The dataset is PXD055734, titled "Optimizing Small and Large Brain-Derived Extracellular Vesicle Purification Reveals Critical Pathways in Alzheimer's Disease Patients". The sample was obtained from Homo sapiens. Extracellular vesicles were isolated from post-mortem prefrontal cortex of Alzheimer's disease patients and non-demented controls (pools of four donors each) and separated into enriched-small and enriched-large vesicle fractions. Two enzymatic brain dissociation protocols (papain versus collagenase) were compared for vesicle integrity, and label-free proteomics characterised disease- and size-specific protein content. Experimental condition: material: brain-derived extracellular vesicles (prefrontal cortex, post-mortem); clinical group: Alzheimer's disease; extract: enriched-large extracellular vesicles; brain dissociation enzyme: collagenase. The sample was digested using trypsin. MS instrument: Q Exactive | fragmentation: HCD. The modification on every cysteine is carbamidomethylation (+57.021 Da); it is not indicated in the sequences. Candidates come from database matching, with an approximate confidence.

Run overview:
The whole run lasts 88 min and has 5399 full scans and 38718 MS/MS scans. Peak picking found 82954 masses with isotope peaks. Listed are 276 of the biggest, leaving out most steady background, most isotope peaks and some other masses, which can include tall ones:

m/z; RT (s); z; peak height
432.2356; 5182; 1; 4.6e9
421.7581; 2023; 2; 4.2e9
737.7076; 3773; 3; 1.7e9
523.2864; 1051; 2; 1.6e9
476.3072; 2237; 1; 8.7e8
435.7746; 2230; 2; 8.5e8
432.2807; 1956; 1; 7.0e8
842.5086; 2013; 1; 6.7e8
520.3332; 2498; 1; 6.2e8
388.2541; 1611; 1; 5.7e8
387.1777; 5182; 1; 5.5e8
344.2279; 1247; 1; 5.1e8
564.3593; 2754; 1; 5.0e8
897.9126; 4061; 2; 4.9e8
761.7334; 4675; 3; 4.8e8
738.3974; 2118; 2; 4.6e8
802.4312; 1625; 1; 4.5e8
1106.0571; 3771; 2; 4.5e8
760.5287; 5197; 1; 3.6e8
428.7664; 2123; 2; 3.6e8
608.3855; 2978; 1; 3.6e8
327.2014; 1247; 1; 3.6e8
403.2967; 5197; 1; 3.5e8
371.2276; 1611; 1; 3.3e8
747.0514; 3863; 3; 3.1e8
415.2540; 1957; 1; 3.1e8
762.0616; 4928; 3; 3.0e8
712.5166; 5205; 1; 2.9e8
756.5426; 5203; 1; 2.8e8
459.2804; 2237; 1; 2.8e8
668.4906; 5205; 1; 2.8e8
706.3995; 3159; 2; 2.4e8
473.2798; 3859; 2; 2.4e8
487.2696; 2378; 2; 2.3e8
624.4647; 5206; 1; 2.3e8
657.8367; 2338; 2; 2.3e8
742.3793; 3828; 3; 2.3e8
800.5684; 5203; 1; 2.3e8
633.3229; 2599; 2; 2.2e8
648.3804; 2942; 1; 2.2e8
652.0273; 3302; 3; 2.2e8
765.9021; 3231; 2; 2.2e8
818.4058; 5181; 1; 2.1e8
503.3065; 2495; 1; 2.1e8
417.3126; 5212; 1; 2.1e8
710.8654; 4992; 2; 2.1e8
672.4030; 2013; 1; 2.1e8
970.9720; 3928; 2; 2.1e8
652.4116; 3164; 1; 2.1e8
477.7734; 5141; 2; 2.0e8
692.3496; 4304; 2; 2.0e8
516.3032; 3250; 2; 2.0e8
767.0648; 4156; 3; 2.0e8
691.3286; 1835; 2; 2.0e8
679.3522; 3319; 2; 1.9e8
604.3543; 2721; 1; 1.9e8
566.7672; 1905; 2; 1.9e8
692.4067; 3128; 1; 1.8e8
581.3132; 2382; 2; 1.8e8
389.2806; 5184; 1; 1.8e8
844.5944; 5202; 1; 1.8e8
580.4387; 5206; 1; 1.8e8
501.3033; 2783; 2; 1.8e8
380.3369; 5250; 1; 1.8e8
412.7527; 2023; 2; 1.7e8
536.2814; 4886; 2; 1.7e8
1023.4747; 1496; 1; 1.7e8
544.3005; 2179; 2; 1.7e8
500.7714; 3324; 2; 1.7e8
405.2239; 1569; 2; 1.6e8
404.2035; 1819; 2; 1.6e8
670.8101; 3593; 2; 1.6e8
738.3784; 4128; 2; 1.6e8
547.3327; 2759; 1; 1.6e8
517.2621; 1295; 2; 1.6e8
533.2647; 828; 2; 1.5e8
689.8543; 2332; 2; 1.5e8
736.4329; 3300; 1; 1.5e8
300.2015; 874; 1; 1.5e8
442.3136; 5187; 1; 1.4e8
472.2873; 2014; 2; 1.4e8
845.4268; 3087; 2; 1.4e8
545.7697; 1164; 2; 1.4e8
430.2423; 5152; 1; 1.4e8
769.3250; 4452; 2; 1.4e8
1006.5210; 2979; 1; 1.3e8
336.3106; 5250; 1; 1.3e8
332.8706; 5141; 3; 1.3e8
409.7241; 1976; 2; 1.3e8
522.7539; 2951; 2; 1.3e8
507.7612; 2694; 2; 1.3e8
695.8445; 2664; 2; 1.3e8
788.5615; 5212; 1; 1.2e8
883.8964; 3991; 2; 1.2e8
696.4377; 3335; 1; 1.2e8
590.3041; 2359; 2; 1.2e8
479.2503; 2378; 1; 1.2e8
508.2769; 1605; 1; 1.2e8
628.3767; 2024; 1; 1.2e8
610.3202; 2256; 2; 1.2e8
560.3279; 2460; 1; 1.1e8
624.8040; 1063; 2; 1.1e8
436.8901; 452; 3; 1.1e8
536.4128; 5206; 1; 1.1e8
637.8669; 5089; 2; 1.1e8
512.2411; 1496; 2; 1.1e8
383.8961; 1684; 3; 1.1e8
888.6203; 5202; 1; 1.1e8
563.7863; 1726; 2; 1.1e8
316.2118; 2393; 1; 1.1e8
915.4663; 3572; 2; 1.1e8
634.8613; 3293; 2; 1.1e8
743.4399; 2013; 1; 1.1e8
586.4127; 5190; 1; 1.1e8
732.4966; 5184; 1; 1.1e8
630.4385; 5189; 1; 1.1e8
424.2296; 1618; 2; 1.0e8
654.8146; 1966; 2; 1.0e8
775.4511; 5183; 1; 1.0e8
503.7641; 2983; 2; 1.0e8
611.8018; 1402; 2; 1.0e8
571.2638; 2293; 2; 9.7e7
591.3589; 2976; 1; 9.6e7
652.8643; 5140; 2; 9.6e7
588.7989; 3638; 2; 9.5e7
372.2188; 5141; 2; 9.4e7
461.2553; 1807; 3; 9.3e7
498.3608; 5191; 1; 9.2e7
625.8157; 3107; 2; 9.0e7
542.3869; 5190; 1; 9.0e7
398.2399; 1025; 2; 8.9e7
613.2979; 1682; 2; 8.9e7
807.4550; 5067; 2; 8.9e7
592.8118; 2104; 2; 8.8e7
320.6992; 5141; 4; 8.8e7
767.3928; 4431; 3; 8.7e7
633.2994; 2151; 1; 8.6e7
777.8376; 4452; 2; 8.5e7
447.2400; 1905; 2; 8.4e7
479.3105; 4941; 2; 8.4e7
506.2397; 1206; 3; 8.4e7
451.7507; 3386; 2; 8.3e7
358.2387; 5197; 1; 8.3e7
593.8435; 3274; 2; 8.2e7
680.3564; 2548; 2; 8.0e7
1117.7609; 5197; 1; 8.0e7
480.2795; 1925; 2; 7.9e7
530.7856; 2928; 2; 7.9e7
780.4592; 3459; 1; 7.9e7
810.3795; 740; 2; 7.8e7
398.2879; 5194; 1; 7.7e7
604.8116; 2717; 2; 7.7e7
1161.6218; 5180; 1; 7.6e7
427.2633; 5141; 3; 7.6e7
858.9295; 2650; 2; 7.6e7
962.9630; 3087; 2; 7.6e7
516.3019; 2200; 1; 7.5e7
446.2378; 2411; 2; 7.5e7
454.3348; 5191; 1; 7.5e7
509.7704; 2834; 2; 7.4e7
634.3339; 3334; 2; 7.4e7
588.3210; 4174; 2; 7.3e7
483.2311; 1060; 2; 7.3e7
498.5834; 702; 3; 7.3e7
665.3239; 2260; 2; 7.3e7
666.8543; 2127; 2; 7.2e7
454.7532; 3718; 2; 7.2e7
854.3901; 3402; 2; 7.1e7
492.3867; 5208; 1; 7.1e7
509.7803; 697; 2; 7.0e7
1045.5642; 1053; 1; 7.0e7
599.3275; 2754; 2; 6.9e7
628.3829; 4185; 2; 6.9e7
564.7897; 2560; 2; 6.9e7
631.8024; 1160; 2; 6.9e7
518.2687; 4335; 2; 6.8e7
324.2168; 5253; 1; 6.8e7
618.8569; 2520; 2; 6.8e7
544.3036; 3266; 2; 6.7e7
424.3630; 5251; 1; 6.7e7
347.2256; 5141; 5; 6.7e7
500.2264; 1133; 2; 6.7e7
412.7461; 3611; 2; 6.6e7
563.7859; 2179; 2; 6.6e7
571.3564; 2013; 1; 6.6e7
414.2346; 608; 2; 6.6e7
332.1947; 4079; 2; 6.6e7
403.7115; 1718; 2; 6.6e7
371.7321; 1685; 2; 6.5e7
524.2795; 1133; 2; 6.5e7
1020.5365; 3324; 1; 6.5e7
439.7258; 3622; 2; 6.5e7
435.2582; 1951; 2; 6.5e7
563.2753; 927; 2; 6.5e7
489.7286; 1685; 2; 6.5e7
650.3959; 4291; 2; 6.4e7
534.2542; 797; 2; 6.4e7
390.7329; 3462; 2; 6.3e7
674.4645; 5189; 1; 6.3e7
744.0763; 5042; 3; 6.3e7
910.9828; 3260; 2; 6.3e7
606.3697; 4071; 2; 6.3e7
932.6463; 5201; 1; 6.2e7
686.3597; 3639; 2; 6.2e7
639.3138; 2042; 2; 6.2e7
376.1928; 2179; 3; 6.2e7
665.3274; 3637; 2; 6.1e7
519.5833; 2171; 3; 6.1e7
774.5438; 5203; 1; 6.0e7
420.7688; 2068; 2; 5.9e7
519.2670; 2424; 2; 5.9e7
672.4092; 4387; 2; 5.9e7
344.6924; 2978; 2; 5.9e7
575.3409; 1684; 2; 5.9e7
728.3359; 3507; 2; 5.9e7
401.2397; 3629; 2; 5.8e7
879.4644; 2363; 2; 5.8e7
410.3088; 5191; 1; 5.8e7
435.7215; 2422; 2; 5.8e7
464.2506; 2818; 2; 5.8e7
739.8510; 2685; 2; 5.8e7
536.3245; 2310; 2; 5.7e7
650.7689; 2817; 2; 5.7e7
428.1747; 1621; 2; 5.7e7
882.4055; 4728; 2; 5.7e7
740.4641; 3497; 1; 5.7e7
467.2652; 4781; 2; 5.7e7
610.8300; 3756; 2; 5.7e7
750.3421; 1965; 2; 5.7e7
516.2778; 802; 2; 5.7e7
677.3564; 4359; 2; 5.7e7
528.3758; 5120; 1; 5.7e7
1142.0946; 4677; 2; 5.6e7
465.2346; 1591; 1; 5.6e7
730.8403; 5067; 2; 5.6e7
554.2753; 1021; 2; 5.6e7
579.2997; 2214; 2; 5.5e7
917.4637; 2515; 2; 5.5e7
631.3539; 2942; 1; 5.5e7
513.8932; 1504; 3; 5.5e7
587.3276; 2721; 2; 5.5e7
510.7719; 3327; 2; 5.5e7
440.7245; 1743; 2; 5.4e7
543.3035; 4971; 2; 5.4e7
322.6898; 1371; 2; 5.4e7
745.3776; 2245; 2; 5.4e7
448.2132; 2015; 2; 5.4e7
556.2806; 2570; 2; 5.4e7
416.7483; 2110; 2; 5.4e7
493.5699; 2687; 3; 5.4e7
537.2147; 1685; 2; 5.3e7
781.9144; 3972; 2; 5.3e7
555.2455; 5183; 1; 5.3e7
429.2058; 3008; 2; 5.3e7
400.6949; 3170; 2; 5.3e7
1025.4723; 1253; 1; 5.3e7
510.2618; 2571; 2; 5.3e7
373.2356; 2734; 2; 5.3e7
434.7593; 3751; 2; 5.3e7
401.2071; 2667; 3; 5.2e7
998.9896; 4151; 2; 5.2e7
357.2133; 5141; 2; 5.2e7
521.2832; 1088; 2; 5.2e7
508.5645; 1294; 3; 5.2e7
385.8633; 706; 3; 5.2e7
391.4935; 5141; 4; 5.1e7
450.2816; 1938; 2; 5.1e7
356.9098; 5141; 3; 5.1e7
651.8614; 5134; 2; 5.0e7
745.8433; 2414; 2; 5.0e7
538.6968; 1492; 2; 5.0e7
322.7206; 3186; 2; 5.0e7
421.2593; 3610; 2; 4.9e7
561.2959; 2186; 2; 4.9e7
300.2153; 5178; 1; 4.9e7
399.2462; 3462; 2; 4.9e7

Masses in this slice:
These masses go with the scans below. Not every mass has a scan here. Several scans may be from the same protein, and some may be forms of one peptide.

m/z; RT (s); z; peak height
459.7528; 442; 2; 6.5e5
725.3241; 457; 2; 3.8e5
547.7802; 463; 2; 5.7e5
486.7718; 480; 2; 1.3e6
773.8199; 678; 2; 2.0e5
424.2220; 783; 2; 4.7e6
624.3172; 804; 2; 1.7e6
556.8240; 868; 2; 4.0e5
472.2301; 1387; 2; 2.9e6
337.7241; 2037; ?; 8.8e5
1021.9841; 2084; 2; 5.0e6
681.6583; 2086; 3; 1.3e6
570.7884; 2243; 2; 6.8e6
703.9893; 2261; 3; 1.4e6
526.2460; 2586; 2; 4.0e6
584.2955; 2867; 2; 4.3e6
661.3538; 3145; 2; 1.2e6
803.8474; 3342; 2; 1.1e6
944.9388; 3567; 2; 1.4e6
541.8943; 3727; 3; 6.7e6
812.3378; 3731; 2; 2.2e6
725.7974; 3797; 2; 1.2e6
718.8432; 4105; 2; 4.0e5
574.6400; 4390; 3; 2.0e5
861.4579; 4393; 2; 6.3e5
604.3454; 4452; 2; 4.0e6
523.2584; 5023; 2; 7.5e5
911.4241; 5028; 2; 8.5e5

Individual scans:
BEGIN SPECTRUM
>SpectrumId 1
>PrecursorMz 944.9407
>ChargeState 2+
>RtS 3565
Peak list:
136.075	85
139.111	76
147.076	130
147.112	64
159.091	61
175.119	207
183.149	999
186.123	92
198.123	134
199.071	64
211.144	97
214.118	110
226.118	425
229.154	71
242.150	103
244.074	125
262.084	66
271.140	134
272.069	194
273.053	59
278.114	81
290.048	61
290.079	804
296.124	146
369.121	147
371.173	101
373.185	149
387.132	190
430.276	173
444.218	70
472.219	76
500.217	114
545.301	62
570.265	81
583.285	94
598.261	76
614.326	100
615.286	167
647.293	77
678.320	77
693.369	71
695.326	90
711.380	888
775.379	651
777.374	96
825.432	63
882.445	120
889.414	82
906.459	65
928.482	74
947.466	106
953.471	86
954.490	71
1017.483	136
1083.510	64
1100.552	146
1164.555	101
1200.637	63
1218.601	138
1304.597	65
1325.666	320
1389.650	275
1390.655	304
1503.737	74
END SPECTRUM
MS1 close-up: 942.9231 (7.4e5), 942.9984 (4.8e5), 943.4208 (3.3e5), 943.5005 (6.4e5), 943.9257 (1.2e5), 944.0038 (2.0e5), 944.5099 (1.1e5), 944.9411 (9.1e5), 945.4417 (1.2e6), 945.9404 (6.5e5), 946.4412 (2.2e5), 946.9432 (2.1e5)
Sequence: ECPIPQFAGNPPM[Oxidation]TWK
Estimated probability: 0.98
Identified fragments: y1 147.11, y5 678.32, y6 775.38, y7 889.41, y9 1017.48, y10 1164.56, y12 1389.65, y12++ 695.33, b2 290.08, b3 387.13, b4 500.22, y5-CH4SO 614.33, y6-CH4SO 711.38, y8-CH4SO 882.45, y10-CH4SO 1100.55, y12-CH4SO 1325.67, b2-H2O 272.07, b3-H2O 369.12, a2 262.08, a4 472.22, CPI internal 371.17, PQF internal 373.19, PQFAGN internal 615.29, imm W 159.09, y12 iso1 1390.66

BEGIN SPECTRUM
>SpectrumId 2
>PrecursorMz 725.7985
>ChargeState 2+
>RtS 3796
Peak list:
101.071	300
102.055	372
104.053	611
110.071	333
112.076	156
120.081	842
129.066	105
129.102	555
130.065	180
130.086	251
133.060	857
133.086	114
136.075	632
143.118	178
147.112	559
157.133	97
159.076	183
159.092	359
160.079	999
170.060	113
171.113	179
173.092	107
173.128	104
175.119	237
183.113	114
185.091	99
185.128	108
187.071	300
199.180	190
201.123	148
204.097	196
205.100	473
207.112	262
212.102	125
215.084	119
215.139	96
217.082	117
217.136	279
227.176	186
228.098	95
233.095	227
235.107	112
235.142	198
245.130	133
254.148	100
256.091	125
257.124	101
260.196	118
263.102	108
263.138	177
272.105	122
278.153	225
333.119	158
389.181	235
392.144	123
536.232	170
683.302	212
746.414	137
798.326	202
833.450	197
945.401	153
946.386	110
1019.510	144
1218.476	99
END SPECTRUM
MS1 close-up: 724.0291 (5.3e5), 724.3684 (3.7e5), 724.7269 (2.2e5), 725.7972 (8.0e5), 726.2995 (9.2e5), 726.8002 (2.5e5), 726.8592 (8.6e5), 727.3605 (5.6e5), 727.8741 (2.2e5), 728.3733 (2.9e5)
Sequence: MTGSEFDFEEMK
Estimated probability: 0.99
Identified fragments: y1 147.11, y2 278.15, y4 536.23, y5 683.30, y6 798.33, y7 945.40, y10 1218.48, b2 233.10, y1-H2O 129.10, y1-NH3 130.09, y3-H2O 389.18, b2-H2O 215.08, b3-H2O 272.11, a2 205.10, EFD internal 392.14, imm E 102.06, imm M 104.05, imm F 120.08

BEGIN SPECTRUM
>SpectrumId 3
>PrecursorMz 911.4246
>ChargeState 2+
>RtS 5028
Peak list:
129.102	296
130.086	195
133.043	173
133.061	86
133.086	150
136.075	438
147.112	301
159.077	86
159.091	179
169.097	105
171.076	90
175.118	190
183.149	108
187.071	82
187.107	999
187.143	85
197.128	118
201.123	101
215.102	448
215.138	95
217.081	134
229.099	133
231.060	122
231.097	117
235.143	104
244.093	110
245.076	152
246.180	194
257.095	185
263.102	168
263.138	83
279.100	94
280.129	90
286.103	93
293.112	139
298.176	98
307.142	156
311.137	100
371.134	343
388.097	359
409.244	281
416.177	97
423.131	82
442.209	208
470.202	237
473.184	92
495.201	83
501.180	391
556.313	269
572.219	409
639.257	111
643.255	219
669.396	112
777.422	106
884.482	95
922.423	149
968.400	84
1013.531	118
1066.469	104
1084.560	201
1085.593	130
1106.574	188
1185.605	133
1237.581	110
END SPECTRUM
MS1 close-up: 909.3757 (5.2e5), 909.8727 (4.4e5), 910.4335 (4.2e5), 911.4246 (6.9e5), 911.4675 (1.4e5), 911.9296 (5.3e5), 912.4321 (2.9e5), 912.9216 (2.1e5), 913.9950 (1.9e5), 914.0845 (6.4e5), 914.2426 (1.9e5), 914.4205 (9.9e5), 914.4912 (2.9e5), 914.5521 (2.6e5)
Sequence: DVFDCTAENTLFYVK
Estimated probability: 0.99
Identified fragments: y1 147.11, y2 246.18, y3 409.24, y4 556.31, y5 669.40, y7 884.48, y8 1013.53, y9 1084.56, y10 1185.61, b2 215.10, y1-H2O 129.10, y1-NH3 130.09, a2 187.11, TAEN internal 416.18, FDC internal 423.13, imm C(cam) 133.04, imm Y 136.08

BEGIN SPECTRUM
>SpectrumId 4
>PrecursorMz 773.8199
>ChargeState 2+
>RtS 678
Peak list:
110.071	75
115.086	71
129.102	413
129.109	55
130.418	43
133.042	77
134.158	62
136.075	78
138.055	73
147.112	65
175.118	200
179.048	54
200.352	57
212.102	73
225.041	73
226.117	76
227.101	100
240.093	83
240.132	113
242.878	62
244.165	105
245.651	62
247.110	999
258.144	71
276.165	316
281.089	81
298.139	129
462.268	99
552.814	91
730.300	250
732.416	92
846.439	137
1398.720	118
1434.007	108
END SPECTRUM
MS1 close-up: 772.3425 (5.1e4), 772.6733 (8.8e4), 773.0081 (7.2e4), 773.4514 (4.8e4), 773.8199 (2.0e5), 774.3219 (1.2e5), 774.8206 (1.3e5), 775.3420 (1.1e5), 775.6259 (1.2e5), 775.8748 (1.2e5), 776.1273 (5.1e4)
Sequence: KEQDGGDPNEETPM
Estimated probability: 0.60
Identified fragments: y2 247.11, b2 258.14, b7 730.30, b2-H2O 240.13

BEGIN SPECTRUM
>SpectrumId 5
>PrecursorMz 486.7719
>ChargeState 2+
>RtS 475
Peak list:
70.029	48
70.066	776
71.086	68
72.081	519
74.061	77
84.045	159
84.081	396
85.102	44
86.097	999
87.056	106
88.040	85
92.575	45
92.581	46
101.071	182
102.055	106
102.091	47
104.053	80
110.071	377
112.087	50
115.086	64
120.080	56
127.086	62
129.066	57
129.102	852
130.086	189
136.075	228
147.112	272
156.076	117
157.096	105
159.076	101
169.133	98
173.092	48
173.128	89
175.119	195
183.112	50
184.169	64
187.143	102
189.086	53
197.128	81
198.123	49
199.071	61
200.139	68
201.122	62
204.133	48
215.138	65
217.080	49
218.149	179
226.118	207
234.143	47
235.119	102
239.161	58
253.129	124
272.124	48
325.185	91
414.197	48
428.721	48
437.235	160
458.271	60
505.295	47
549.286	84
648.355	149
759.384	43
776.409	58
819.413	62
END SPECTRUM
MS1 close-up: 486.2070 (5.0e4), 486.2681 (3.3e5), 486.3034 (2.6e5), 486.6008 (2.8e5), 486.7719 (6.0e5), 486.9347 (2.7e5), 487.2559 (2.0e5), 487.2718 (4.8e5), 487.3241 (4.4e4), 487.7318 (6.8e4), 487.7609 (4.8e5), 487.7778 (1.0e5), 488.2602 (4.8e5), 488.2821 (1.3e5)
Sequence: VPQVTTEAK
Estimated probability: 0.99
Identified fragments: y1 147.11, y2 218.15, y5 549.29, y6 648.36, y7 776.41, y8++ 437.24, b2 197.13, b3 325.19, y1-H2O 129.10, y1-NH3 130.09, y2-H2O 200.14, y2-NH3 201.12, y7-NH3 759.38, y8-NH3++ 428.72, a2 169.13, imm P 70.07, imm V 72.08, imm T 74.06, imm E-H2O 84.05, imm K-NH3 84.08, imm Q 101.07, imm E 102.06

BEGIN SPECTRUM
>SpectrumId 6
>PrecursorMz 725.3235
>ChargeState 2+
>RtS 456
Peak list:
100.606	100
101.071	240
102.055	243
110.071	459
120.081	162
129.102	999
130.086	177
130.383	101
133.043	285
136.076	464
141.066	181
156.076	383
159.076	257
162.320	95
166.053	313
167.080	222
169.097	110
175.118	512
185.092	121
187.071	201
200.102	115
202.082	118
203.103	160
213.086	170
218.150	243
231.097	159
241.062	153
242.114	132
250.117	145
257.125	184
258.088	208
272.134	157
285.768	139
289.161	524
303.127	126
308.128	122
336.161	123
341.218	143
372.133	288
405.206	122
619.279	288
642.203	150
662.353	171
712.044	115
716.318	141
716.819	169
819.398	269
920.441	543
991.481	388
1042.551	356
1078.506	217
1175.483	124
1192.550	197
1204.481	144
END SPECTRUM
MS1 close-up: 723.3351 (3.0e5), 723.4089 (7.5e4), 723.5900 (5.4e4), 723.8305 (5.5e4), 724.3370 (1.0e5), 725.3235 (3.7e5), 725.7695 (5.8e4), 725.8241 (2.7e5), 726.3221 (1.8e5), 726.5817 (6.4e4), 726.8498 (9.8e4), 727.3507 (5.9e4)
Sequence: CPNSATSLSQDNR
Estimated probability: 0.99
Identified fragments: y1 175.12, y2 289.16, y5 619.28, y7 819.40, y8 920.44, y9 991.48, y10 1078.51, y11 1192.55, b2 258.09, b3 372.13, y2-NH3 272.13, a1 133.04, precursor-H2O++ 716.32, imm Q 101.07, precursor-H2O++ iso1 716.82

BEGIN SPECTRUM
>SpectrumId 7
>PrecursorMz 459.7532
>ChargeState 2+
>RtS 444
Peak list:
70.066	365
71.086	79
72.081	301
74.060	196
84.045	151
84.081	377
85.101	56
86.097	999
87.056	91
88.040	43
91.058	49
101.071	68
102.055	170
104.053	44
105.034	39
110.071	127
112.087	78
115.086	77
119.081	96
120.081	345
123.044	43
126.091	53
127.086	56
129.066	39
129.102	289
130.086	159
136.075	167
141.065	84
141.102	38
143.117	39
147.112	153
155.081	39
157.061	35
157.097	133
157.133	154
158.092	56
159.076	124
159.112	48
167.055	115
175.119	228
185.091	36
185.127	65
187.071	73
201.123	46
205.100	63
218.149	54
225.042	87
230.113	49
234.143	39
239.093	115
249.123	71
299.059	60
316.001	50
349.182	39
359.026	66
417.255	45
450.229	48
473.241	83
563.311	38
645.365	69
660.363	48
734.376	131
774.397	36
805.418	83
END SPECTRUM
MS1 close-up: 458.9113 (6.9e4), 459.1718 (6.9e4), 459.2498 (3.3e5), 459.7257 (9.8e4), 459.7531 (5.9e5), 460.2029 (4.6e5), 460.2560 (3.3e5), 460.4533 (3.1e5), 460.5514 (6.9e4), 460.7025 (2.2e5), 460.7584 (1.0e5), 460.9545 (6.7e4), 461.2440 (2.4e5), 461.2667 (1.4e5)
Sequence: IAGSQLSSR
Estimated probability: 0.98
Identified fragments: y1 175.12, y3 349.18, y7 734.38, y8 805.42, b2 185.13, y1-NH3 158.09, a2 157.13, imm Q-NH3 84.05, imm L/I 86.10, imm Q 101.07, imm R-NH3 112.09

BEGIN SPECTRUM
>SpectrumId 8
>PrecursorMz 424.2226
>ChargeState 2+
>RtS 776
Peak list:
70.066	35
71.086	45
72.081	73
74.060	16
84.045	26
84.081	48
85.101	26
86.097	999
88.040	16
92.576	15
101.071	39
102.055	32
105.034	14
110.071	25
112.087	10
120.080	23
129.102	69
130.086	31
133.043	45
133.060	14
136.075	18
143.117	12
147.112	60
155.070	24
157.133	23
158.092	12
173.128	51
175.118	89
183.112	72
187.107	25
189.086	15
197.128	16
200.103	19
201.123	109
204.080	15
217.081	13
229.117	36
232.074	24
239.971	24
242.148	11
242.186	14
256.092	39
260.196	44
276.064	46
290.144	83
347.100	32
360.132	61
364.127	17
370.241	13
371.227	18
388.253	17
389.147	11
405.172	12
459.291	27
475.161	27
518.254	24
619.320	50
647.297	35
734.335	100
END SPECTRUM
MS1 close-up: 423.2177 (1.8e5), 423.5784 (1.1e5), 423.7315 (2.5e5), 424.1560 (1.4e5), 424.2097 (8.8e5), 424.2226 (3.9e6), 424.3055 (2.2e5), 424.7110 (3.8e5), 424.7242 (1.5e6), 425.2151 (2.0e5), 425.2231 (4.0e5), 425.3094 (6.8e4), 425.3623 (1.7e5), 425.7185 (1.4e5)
Sequence: LDCAQLK
Estimated probability: 0.99
Identified fragments: y1 147.11, y2 260.20, y3 388.25, y4 459.29, y5 619.32, b2 229.12, b3 389.15, y1-H2O 129.10, y1-NH3 130.09, y2-H2O 242.19, y3-H2O 370.24, y3-NH3 371.23, a2 201.12, AQ internal 200.10, CA-CO internal 204.08, CA internal 232.07, QL internal 242.15, DC internal 276.06, DCA internal 347.10, CAQ internal 360.13, DCAQ internal 475.16, imm Q-NH3 84.05, imm K-NH3 84.08, imm L/I 86.10, imm D 88.04, imm Q 101.07, imm C(cam) 133.04

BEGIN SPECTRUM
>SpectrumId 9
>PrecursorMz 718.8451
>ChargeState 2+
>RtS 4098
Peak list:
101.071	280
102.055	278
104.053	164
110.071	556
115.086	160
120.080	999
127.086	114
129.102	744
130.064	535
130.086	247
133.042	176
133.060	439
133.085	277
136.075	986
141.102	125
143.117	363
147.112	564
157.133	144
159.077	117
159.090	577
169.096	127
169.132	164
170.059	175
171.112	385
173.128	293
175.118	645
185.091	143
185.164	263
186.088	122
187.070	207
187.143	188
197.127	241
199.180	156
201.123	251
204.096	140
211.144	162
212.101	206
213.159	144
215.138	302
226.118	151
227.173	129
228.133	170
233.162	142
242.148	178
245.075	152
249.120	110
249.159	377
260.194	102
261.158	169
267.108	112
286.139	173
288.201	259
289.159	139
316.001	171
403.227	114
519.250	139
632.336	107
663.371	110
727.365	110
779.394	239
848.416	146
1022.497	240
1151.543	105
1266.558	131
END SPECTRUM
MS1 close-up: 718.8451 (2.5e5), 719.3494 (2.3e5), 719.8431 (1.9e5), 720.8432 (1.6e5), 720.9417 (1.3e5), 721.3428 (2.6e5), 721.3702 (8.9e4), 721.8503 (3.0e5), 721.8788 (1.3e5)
Sequence: VADEGWFITENR
Estimated probability: 0.99
Identified fragments: y1 175.12, y2 289.16, y4 519.25, y5 632.34, y6 779.39, y8 1022.50, y9 1151.54, y10 1266.56, b2 171.11, b3 286.14, a2 143.12, imm E 102.06, imm F 120.08, imm W 159.09

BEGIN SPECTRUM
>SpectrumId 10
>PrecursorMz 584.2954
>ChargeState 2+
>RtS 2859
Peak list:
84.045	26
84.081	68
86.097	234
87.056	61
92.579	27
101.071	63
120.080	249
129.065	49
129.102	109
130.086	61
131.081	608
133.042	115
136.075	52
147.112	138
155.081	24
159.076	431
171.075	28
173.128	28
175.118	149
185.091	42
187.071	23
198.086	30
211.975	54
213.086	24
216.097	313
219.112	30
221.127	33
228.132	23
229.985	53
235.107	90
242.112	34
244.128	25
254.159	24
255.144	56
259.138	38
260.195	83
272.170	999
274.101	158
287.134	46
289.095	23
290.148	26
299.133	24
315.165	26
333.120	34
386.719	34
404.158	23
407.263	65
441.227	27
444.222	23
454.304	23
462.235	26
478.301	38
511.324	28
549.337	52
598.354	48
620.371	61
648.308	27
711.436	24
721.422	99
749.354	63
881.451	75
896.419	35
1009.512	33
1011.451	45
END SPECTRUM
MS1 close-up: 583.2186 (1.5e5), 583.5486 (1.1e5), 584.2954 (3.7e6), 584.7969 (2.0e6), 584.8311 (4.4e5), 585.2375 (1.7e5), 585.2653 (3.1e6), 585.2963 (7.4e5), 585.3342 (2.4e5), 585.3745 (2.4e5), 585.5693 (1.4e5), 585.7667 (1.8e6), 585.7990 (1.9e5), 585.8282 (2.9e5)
Sequence: SAGACTAAAFLK
Estimated probability: 0.99
Identified fragments: y1 147.11, y2 260.20, y3 407.26, y4 478.30, y5 549.34, y6 620.37, y7 721.42, y8 881.45, y8++ 441.23, y10 1009.51, b2 159.08, b3 216.10, b4 287.13, y1-H2O 129.10, y1-NH3 130.09, b3-H2O 198.09, a2 131.08, a4 259.14, AG-CO internal 101.07, AG internal 129.07, AF internal 219.11, TAA internal 244.13, GAC internal 289.10, AAF internal 290.15, TAAA internal 315.17, ACT internal 333.12, ACTA internal 404.16, imm K-NH3 84.08, imm L/I 86.10, imm F 120.08, imm C(cam) 133.04
Likely also present: SADFTNFDPR (2+), giving y1 175.12, y2 272.17, b3 274.10, y5 648.31, y6 749.35, y7 896.42, y8 1011.45

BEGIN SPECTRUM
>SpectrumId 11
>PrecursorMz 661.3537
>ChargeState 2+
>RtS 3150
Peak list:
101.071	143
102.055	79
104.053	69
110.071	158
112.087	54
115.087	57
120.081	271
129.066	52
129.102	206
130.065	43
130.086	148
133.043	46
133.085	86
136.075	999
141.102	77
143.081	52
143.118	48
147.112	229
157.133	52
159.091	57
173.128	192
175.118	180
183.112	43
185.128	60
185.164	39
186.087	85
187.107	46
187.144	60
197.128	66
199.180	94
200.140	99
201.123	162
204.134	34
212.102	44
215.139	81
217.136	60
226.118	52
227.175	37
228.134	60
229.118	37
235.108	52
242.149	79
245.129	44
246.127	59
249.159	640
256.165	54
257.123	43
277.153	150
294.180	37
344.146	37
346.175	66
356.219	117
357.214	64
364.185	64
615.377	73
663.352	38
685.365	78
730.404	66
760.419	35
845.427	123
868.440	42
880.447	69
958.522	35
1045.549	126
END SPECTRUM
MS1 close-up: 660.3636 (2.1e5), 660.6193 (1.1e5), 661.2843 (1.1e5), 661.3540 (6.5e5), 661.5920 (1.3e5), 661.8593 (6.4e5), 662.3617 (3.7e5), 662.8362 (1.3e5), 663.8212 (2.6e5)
Sequence: YISLN[Deamidated]DLQQVK
Estimated probability: 0.99
Identified fragments: y1 147.11, y5 615.38, y6 730.40, y7 845.43, y8 958.52, y9 1045.55, b2 277.15, b3 364.19, y1-H2O 129.10, y1-NH3 130.09, y3-NH3 357.21, b3-H2O 346.18, a2 249.16, IS-CO internal 173.13, IS-H2O internal 183.11, QV-CO internal 200.14, IS internal 201.12, QV internal 228.13, LN[Deamidated] internal 229.12, LQ internal 242.15, QQ internal 257.12, LN[Deamidated]D internal 344.15, imm Q 101.07, imm Y 136.08

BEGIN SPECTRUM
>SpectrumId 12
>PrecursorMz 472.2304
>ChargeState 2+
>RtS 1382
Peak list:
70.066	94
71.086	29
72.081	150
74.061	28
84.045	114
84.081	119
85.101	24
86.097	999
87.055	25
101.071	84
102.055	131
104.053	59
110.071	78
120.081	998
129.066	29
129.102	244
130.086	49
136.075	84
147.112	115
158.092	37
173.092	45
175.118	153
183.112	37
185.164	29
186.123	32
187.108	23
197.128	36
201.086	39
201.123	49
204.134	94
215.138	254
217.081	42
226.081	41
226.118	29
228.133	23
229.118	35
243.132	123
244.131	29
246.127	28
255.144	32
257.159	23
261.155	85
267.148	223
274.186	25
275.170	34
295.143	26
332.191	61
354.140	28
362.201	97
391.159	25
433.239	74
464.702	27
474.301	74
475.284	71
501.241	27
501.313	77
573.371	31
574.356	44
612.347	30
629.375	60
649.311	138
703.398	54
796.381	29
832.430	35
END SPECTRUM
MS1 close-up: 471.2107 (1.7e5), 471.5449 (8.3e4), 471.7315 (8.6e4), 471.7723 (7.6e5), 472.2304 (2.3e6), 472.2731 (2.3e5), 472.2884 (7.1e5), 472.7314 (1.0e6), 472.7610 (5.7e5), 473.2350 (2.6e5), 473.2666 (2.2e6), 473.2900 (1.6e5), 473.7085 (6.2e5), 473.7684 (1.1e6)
Sequence: FFSETGAGK
Estimated probability: 0.98
Identified fragments: y1 147.11, y2 204.13, y3 275.17, y4 332.19, y5 433.24, y7 649.31, y8 796.38, b2 295.14, y1-H2O 129.10, y1-NH3 130.09, y2-H2O 186.12, y2-NH3 187.11, y3-H2O 257.16, a2 267.15, imm T 74.06, imm E-H2O 84.05, imm K-NH3 84.08, imm E 102.06, imm F 120.08

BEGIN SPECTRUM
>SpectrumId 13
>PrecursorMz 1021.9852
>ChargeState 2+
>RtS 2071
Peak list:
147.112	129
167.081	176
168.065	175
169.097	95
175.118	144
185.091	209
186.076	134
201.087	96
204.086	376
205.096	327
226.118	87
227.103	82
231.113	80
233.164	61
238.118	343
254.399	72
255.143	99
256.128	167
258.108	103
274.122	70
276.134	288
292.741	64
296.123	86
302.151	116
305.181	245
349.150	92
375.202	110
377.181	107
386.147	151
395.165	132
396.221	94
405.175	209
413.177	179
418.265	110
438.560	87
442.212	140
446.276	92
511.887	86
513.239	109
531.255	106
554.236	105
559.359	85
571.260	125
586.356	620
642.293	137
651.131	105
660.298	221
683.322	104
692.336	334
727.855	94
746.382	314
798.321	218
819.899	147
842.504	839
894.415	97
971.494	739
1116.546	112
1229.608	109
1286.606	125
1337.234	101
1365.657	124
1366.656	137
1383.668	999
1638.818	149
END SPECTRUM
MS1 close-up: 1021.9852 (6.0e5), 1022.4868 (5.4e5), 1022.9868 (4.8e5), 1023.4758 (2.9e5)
Sequence: FGAEPSAPGGGGSPGACPALGTK
Estimated probability: 0.99
Identified fragments: y1 147.11, y3 305.18, y4 418.27, y6 586.36, y7 746.38, y10 971.49, y15 1286.61, y16 1383.67, y16++ 692.34, y17++ 727.86, y19++ 819.90, b2 205.10, b3 276.13, b4 405.18, b7 660.30, y16-H2O 1365.66, b7-H2O 642.29, a4 377.18, PS-H2O internal 167.08, AP internal 169.10, PS internal 185.09, AE internal 201.09, APG internal 226.12, EP internal 227.10, PSA-H2O internal 238.12, PSA internal 256.13, GAE internal 258.11, PGAC internal 386.15, PGGGGS internal 413.18, CPAL internal 442.21, PGACPA internal 554.24, y16-H2O iso1 1366.66

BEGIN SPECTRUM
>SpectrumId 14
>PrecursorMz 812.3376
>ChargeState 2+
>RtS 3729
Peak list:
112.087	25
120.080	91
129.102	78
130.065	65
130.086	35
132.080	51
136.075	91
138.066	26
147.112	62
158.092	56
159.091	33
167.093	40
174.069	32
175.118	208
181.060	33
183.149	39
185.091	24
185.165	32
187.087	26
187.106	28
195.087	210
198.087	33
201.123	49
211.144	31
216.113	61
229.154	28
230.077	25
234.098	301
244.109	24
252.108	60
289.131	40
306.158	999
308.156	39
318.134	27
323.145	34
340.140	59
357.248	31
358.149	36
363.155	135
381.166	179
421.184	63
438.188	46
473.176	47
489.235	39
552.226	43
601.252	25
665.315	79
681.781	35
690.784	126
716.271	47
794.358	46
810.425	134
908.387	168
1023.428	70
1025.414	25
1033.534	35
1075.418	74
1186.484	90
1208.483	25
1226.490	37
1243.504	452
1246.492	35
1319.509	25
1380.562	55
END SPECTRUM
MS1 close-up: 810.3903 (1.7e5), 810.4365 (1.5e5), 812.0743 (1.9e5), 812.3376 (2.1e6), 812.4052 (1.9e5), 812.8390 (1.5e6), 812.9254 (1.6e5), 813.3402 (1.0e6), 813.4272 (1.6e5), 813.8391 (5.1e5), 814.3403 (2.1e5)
Sequence: GWHGYDNELMDMR
Estimated probability: 0.99
Identified fragments: y1 175.12, y2 306.16, y3 421.18, y4 552.23, y5 665.32, y6 794.36, y7 908.39, y8 1023.43, y9 1186.48, y10 1243.50, y11 1380.56, y11++ 690.78, b2 244.11, b3 381.17, b4 438.19, b5 601.25, b6 716.27, y1-NH3 158.09, y2-NH3 289.13, y10-NH3 1226.49, y11-H2O++ 681.78, b3-H2O 363.16, a2 216.11, HG-CO internal 167.09, HG internal 195.09, DN internal 230.08, HGY internal 358.15, HGYD internal 473.18, imm R-NH3 112.09, imm Y 136.08, imm W 159.09

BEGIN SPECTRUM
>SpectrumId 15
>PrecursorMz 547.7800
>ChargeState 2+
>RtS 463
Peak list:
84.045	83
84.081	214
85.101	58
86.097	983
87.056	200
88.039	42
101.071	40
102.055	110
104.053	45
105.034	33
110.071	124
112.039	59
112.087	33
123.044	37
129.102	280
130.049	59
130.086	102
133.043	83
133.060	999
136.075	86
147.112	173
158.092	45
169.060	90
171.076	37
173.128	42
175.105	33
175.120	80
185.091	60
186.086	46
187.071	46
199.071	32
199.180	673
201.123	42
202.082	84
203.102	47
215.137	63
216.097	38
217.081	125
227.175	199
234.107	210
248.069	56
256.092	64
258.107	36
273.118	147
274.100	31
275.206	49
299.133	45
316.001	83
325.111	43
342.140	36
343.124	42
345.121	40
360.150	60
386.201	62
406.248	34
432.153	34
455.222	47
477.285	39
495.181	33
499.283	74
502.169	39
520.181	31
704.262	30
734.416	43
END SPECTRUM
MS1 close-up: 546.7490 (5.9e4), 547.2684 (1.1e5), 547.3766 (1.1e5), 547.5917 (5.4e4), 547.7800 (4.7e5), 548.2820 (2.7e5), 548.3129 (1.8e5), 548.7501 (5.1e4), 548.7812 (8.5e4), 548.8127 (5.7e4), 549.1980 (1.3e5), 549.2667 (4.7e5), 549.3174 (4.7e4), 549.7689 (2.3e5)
Sequence: [Acetyl]-SGSSSVAAMKK
Estimated probability: 0.90
Identified fragments: y1 147.11, y2 275.21, y3 406.25, y4 477.29, y7 734.42, b1 130.05, b2 187.07, b3 274.10, y1-H2O 129.10, y1-NH3 130.09, b2-H2O 169.06, b3-H2O 256.09, b4-H2O 343.12, a1 102.06, imm K-NH3 84.08, imm M 104.05

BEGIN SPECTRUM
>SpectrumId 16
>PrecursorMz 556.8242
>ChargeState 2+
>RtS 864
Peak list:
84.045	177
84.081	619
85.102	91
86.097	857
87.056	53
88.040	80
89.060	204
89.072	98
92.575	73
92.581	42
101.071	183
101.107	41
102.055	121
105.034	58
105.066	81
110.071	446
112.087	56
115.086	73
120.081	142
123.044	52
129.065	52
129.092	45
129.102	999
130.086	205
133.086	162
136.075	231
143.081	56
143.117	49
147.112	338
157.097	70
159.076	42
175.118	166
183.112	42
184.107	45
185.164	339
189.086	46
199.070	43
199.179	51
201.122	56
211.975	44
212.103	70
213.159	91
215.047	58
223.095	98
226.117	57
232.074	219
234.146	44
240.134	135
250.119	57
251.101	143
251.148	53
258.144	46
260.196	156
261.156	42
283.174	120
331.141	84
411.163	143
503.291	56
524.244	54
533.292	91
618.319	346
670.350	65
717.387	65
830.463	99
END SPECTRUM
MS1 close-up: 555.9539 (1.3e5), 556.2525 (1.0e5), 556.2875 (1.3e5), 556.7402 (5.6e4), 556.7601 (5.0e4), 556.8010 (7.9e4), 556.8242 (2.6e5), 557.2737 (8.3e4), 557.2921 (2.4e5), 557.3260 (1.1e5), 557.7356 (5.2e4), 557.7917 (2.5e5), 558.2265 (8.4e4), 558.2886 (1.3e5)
Sequence: unknown

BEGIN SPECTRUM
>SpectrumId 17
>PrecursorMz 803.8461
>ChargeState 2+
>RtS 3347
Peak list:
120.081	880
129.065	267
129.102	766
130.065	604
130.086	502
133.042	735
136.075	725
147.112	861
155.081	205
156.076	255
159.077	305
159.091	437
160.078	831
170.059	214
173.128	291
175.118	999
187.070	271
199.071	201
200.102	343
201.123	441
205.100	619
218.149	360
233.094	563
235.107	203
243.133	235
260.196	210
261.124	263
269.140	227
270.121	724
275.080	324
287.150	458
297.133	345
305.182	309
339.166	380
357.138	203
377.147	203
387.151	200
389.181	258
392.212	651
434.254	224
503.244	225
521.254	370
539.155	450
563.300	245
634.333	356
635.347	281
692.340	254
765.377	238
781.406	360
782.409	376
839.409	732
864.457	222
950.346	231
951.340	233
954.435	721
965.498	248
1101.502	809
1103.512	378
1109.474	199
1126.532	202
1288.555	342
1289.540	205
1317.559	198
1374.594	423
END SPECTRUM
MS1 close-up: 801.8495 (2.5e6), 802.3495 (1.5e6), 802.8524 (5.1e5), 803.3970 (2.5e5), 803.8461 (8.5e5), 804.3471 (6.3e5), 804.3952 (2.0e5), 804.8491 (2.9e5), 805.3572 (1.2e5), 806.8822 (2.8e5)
Relative to scan 2, this peptide measures about 156.10 Da heavier. Recurring here: that scan's b2. Moved by the same mass: scan 2's y2 to 434.25 (y3 here), y4 to 692.34 (y5 here), y5 to 839.41 (y6 here), y6 to 954.44 (y7 here), y7 to 1101.50 (y8 here).
Sequence: MTGSEFDFEEMKR
Estimated probability: 0.99
Identified fragments: y1 175.12, y3 434.25, y4 563.30, y5 692.34, y6 839.41, y7 954.44, y8 1101.50, y10 1317.56, y11 1374.59, b2 233.09, b4 377.15, a2 205.10, imm F 120.08

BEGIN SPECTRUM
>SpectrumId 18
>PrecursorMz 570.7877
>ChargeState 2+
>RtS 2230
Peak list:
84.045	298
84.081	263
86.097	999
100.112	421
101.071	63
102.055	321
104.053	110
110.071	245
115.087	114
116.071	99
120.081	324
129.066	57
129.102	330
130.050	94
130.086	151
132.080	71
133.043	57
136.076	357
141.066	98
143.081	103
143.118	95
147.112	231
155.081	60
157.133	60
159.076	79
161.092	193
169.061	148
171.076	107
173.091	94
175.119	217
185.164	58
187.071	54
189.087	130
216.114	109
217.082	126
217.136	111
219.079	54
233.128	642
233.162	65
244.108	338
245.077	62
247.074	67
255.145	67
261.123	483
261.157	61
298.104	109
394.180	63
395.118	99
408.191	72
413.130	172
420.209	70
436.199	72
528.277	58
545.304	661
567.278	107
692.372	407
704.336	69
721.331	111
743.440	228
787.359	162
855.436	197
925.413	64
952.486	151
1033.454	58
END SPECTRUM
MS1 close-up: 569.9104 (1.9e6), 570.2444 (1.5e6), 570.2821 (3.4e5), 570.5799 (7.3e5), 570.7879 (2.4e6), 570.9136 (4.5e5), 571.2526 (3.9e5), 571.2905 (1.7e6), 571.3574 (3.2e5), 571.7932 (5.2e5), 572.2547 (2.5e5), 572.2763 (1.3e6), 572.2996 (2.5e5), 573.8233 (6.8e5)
Sequence: TSPYFPTTAR
Estimated probability: 0.99
Identified fragments: y1 175.12, y5 545.30, y6 692.37, y7 855.44, y8 952.49, b2 189.09, y5-NH3 528.28, b2-H2O 171.08, a2 161.09, PYF internal 408.19, imm F 120.08, imm Y 136.08
Likely also present: EGEDMIAEEHFGSEK (3+), giving y1 147.11, b2 187.07, y4 420.21, y5 567.28, y6 704.34, y9 1033.45

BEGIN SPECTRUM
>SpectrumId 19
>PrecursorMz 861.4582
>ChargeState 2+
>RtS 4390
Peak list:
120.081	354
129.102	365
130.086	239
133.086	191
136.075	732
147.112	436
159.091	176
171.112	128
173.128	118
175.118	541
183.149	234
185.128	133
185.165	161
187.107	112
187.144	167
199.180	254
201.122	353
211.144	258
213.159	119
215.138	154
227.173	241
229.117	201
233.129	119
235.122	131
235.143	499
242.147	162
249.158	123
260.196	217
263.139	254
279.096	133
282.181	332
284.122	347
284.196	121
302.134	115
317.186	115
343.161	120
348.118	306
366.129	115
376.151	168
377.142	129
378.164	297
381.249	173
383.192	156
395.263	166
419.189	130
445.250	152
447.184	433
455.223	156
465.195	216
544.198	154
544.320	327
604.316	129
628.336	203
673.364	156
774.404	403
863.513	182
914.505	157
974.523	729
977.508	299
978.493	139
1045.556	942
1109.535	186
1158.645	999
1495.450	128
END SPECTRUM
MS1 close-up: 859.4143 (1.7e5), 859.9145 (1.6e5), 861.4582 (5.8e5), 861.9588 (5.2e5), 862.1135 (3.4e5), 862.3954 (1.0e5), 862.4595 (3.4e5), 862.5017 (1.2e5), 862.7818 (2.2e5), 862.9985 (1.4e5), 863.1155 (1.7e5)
Sequence: VYDSVLALSTEVQAAR
Estimated probability: 0.99
Identified fragments: y1 175.12, y4 445.25, y5 544.32, y6 673.36, y7 774.40, y9 974.52, y10 1045.56, y11 1158.65, b2 263.14, b3 378.16, b4 465.20, b4-H2O 447.18, a2 235.14, LS-CO internal 173.13, LA internal 185.13, VL-CO internal 185.17, SV internal 187.11, LS internal 201.12, VL internal 213.16, EV internal 229.12, YD internal 279.10, DSV-H2O internal 284.12, VLA internal 284.20, DSV internal 302.13, YDS-H2O internal 348.12, YDS internal 366.13, imm Y 136.08

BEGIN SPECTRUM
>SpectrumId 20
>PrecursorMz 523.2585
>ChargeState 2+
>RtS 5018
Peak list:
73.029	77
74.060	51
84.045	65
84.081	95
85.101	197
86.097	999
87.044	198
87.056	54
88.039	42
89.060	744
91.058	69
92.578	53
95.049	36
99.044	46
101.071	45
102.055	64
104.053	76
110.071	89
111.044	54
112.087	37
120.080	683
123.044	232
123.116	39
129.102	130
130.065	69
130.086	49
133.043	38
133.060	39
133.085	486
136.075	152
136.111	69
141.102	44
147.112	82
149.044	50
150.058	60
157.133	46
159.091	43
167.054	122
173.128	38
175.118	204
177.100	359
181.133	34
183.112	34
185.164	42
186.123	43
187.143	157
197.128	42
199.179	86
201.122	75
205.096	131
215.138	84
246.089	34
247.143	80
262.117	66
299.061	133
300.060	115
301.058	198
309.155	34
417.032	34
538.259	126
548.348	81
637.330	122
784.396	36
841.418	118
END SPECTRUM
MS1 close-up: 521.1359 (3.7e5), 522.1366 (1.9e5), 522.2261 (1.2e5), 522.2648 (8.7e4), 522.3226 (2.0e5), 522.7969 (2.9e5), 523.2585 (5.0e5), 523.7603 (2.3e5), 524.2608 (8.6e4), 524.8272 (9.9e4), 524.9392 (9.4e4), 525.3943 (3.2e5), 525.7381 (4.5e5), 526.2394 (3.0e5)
Sequence: GFGFVSFER
Estimated probability: 0.99
Identified fragments: y1 175.12, y4 538.26, y5 637.33, y6 784.40, y7 841.42, b2 205.10, b3 262.12, a2 177.10, imm E-H2O 84.05, imm E 102.06, imm R-NH3 112.09, imm F 120.08

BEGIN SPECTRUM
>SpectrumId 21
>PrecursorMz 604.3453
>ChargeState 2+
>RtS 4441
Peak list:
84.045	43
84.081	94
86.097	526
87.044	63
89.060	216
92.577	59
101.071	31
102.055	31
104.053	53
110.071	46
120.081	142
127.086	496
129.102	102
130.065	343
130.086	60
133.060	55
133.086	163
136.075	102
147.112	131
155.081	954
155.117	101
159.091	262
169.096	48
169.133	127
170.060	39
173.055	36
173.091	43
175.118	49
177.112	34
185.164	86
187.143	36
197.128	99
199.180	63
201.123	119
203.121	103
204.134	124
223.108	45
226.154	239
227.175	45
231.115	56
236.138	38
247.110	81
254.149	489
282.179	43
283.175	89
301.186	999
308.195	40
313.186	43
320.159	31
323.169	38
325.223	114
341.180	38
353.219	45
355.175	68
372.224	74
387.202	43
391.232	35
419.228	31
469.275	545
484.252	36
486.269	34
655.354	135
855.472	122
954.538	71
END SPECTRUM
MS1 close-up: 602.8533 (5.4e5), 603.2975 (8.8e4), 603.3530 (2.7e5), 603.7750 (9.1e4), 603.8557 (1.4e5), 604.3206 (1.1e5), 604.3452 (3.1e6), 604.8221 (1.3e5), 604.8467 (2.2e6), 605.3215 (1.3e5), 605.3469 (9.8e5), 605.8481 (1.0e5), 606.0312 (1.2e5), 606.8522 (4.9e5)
Sequence: GPVVSLWPAPGK
Estimated probability: 0.99
Identified fragments: y1 147.11, y2 204.13, y3 301.19, y4 372.22, y5 469.28, y6 655.35, y8 855.47, y9 954.54, b2 155.08, b3 254.15, b4 353.22, y1-H2O 129.10, y1-NH3 130.09, y3-H2O 283.18, b3-H2O 236.14, a2 127.09, a3 226.15, a4 325.22, PA internal 169.10, PV-CO internal 169.13, PV internal 197.13, SL internal 201.12, PAPG internal 323.17, WPA internal 355.18, SLW internal 387.20, SLWP internal 484.25, VSLW internal 486.27, imm K-NH3 84.08, imm L/I 86.10, imm W 159.09

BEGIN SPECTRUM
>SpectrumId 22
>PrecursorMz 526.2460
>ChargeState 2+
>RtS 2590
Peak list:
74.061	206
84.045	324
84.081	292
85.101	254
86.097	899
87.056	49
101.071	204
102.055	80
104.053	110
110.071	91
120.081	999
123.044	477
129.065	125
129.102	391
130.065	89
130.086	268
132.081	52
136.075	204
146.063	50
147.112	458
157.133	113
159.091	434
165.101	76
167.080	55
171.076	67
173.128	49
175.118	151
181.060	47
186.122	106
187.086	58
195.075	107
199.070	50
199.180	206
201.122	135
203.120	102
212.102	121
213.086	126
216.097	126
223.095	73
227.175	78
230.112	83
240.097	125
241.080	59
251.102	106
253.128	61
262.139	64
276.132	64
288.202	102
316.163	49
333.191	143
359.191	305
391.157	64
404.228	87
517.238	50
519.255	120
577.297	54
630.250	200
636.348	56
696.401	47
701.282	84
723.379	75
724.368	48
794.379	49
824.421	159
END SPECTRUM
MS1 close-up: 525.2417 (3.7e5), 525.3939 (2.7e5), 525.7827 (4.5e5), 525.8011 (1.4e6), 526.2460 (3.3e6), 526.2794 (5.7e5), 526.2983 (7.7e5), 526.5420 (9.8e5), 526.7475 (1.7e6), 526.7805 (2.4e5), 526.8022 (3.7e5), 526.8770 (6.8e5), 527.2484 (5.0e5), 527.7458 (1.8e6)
Sequence: QEFQDAWK
Estimated probability: 0.99
Identified fragments: y1 147.11, y2 333.19, y3 404.23, y4 519.26, y6 794.38, y1-H2O 129.10, y1-NH3 130.09, y2-NH3 316.16, b2-H2O 240.10, b2-NH3 241.08, b5-H2O 630.25, b6-H2O 701.28, a1 101.07, a2 230.11, precursor-H2O++ 517.24, FQD internal 391.16, imm E-H2O 84.05, imm K-NH3 84.08, imm E 102.06, imm F 120.08, imm W 159.09

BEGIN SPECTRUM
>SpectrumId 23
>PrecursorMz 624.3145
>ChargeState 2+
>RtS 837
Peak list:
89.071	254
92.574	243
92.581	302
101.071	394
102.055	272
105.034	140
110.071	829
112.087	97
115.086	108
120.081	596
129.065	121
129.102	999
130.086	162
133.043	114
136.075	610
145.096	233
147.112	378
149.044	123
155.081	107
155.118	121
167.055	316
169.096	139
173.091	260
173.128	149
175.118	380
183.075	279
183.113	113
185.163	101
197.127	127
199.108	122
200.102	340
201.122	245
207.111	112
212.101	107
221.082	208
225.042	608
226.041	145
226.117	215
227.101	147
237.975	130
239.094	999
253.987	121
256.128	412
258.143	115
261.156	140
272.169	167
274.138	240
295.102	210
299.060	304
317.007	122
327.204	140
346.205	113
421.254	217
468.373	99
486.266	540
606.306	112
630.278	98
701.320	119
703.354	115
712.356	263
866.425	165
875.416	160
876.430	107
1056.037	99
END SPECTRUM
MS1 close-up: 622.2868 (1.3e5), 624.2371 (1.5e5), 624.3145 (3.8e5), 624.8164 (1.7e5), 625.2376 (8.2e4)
Sequence: TATVYPEPQNK
Estimated probability: 0.99
Identified fragments: y1 147.11, y2 261.16, y4 486.27, y6 712.36, y7 875.42, b2 173.09, b3 274.14, y1-H2O 129.10, y1-NH3 130.09, b2-H2O 155.08, b3-H2O 256.13, a2 145.10, imm Q 101.07, imm E 102.06, imm Y 136.08

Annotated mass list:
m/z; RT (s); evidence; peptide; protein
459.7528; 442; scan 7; IAGSQLSSR; ITGAX
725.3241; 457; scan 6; CPNSATSLSQDNR; P2RY12
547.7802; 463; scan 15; [Acetyl]-SGSSSVAAMKK; GNG5
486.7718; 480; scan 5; VPQVTTEAK; CEND1
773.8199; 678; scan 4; KEQDGGDPNEETPM (uncertain); P2RY12, if the peptide is right
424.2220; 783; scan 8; LDCAQLK; CNP
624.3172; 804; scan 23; TATVYPEPQNK; ME1
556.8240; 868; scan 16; unknown; -
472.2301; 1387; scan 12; FFSETGAGK; TUBA1B (or a close relative)
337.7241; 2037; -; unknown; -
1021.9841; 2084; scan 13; FGAEPSAPGGGGSPGACPALGTK; RTN3
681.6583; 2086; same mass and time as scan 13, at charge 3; FGAEPSAPGGGGSPGACPALGTK; RTN3
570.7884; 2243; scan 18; TSPYFPTTAR; SLC4A4
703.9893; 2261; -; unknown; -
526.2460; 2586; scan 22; QEFQDAWK; CYBB
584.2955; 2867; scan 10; SAGACTAAAFLK; LAP3
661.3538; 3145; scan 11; YISLN[Deamidated]DLQQVK; ENPP6
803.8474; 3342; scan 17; MTGSEFDFEEMKR; GDI2
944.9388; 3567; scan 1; ECPIPQFAGNPPM[Oxidation]TWK; CYBB
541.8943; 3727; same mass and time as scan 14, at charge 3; GWHGYDNELMDMR; ENPP6
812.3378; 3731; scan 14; GWHGYDNELMDMR; ENPP6
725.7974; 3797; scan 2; MTGSEFDFEEMK; GDI2
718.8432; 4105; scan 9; VADEGWFITENR; ENPP6
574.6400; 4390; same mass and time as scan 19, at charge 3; VYDSVLALSTEVQAAR; CLDN5
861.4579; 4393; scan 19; VYDSVLALSTEVQAAR; CLDN5
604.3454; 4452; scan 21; GPVVSLWPAPGK; ENPP6
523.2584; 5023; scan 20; GFGFVSFER; PABPC1 (or a close relative)
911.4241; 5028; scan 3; DVFDCTAENTLFYVK; P2RY12

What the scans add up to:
- Scans 1 and 22: 2 peptides of NADPH oxidase 2 (CYBB, P04839). These scans cover residues 256-271 and 374-381 of its 570 residues.
- Scans 2 and 17: 2 peptides of Rab GDP dissociation inhibitor beta (GDI2, P50395). These scans cover residues 424-436 of its 445 residues.
- Scans 3 and 6: 2 peptides of P2Y purinoceptor 12 (P2RY12, Q9H244). These scans cover residues 266-280 and 315-327 of its 342 residues. Scan 4 may belong here too.
- Scans 9, 11, 14 and 21: 4 peptides of Glycerophosphocholine cholinephosphodiesterase ENPP6 (ENPP6, Q6UWR7). These scans cover residues 258-268, 271-282, 322-333 and 352-364 of its 440 residues.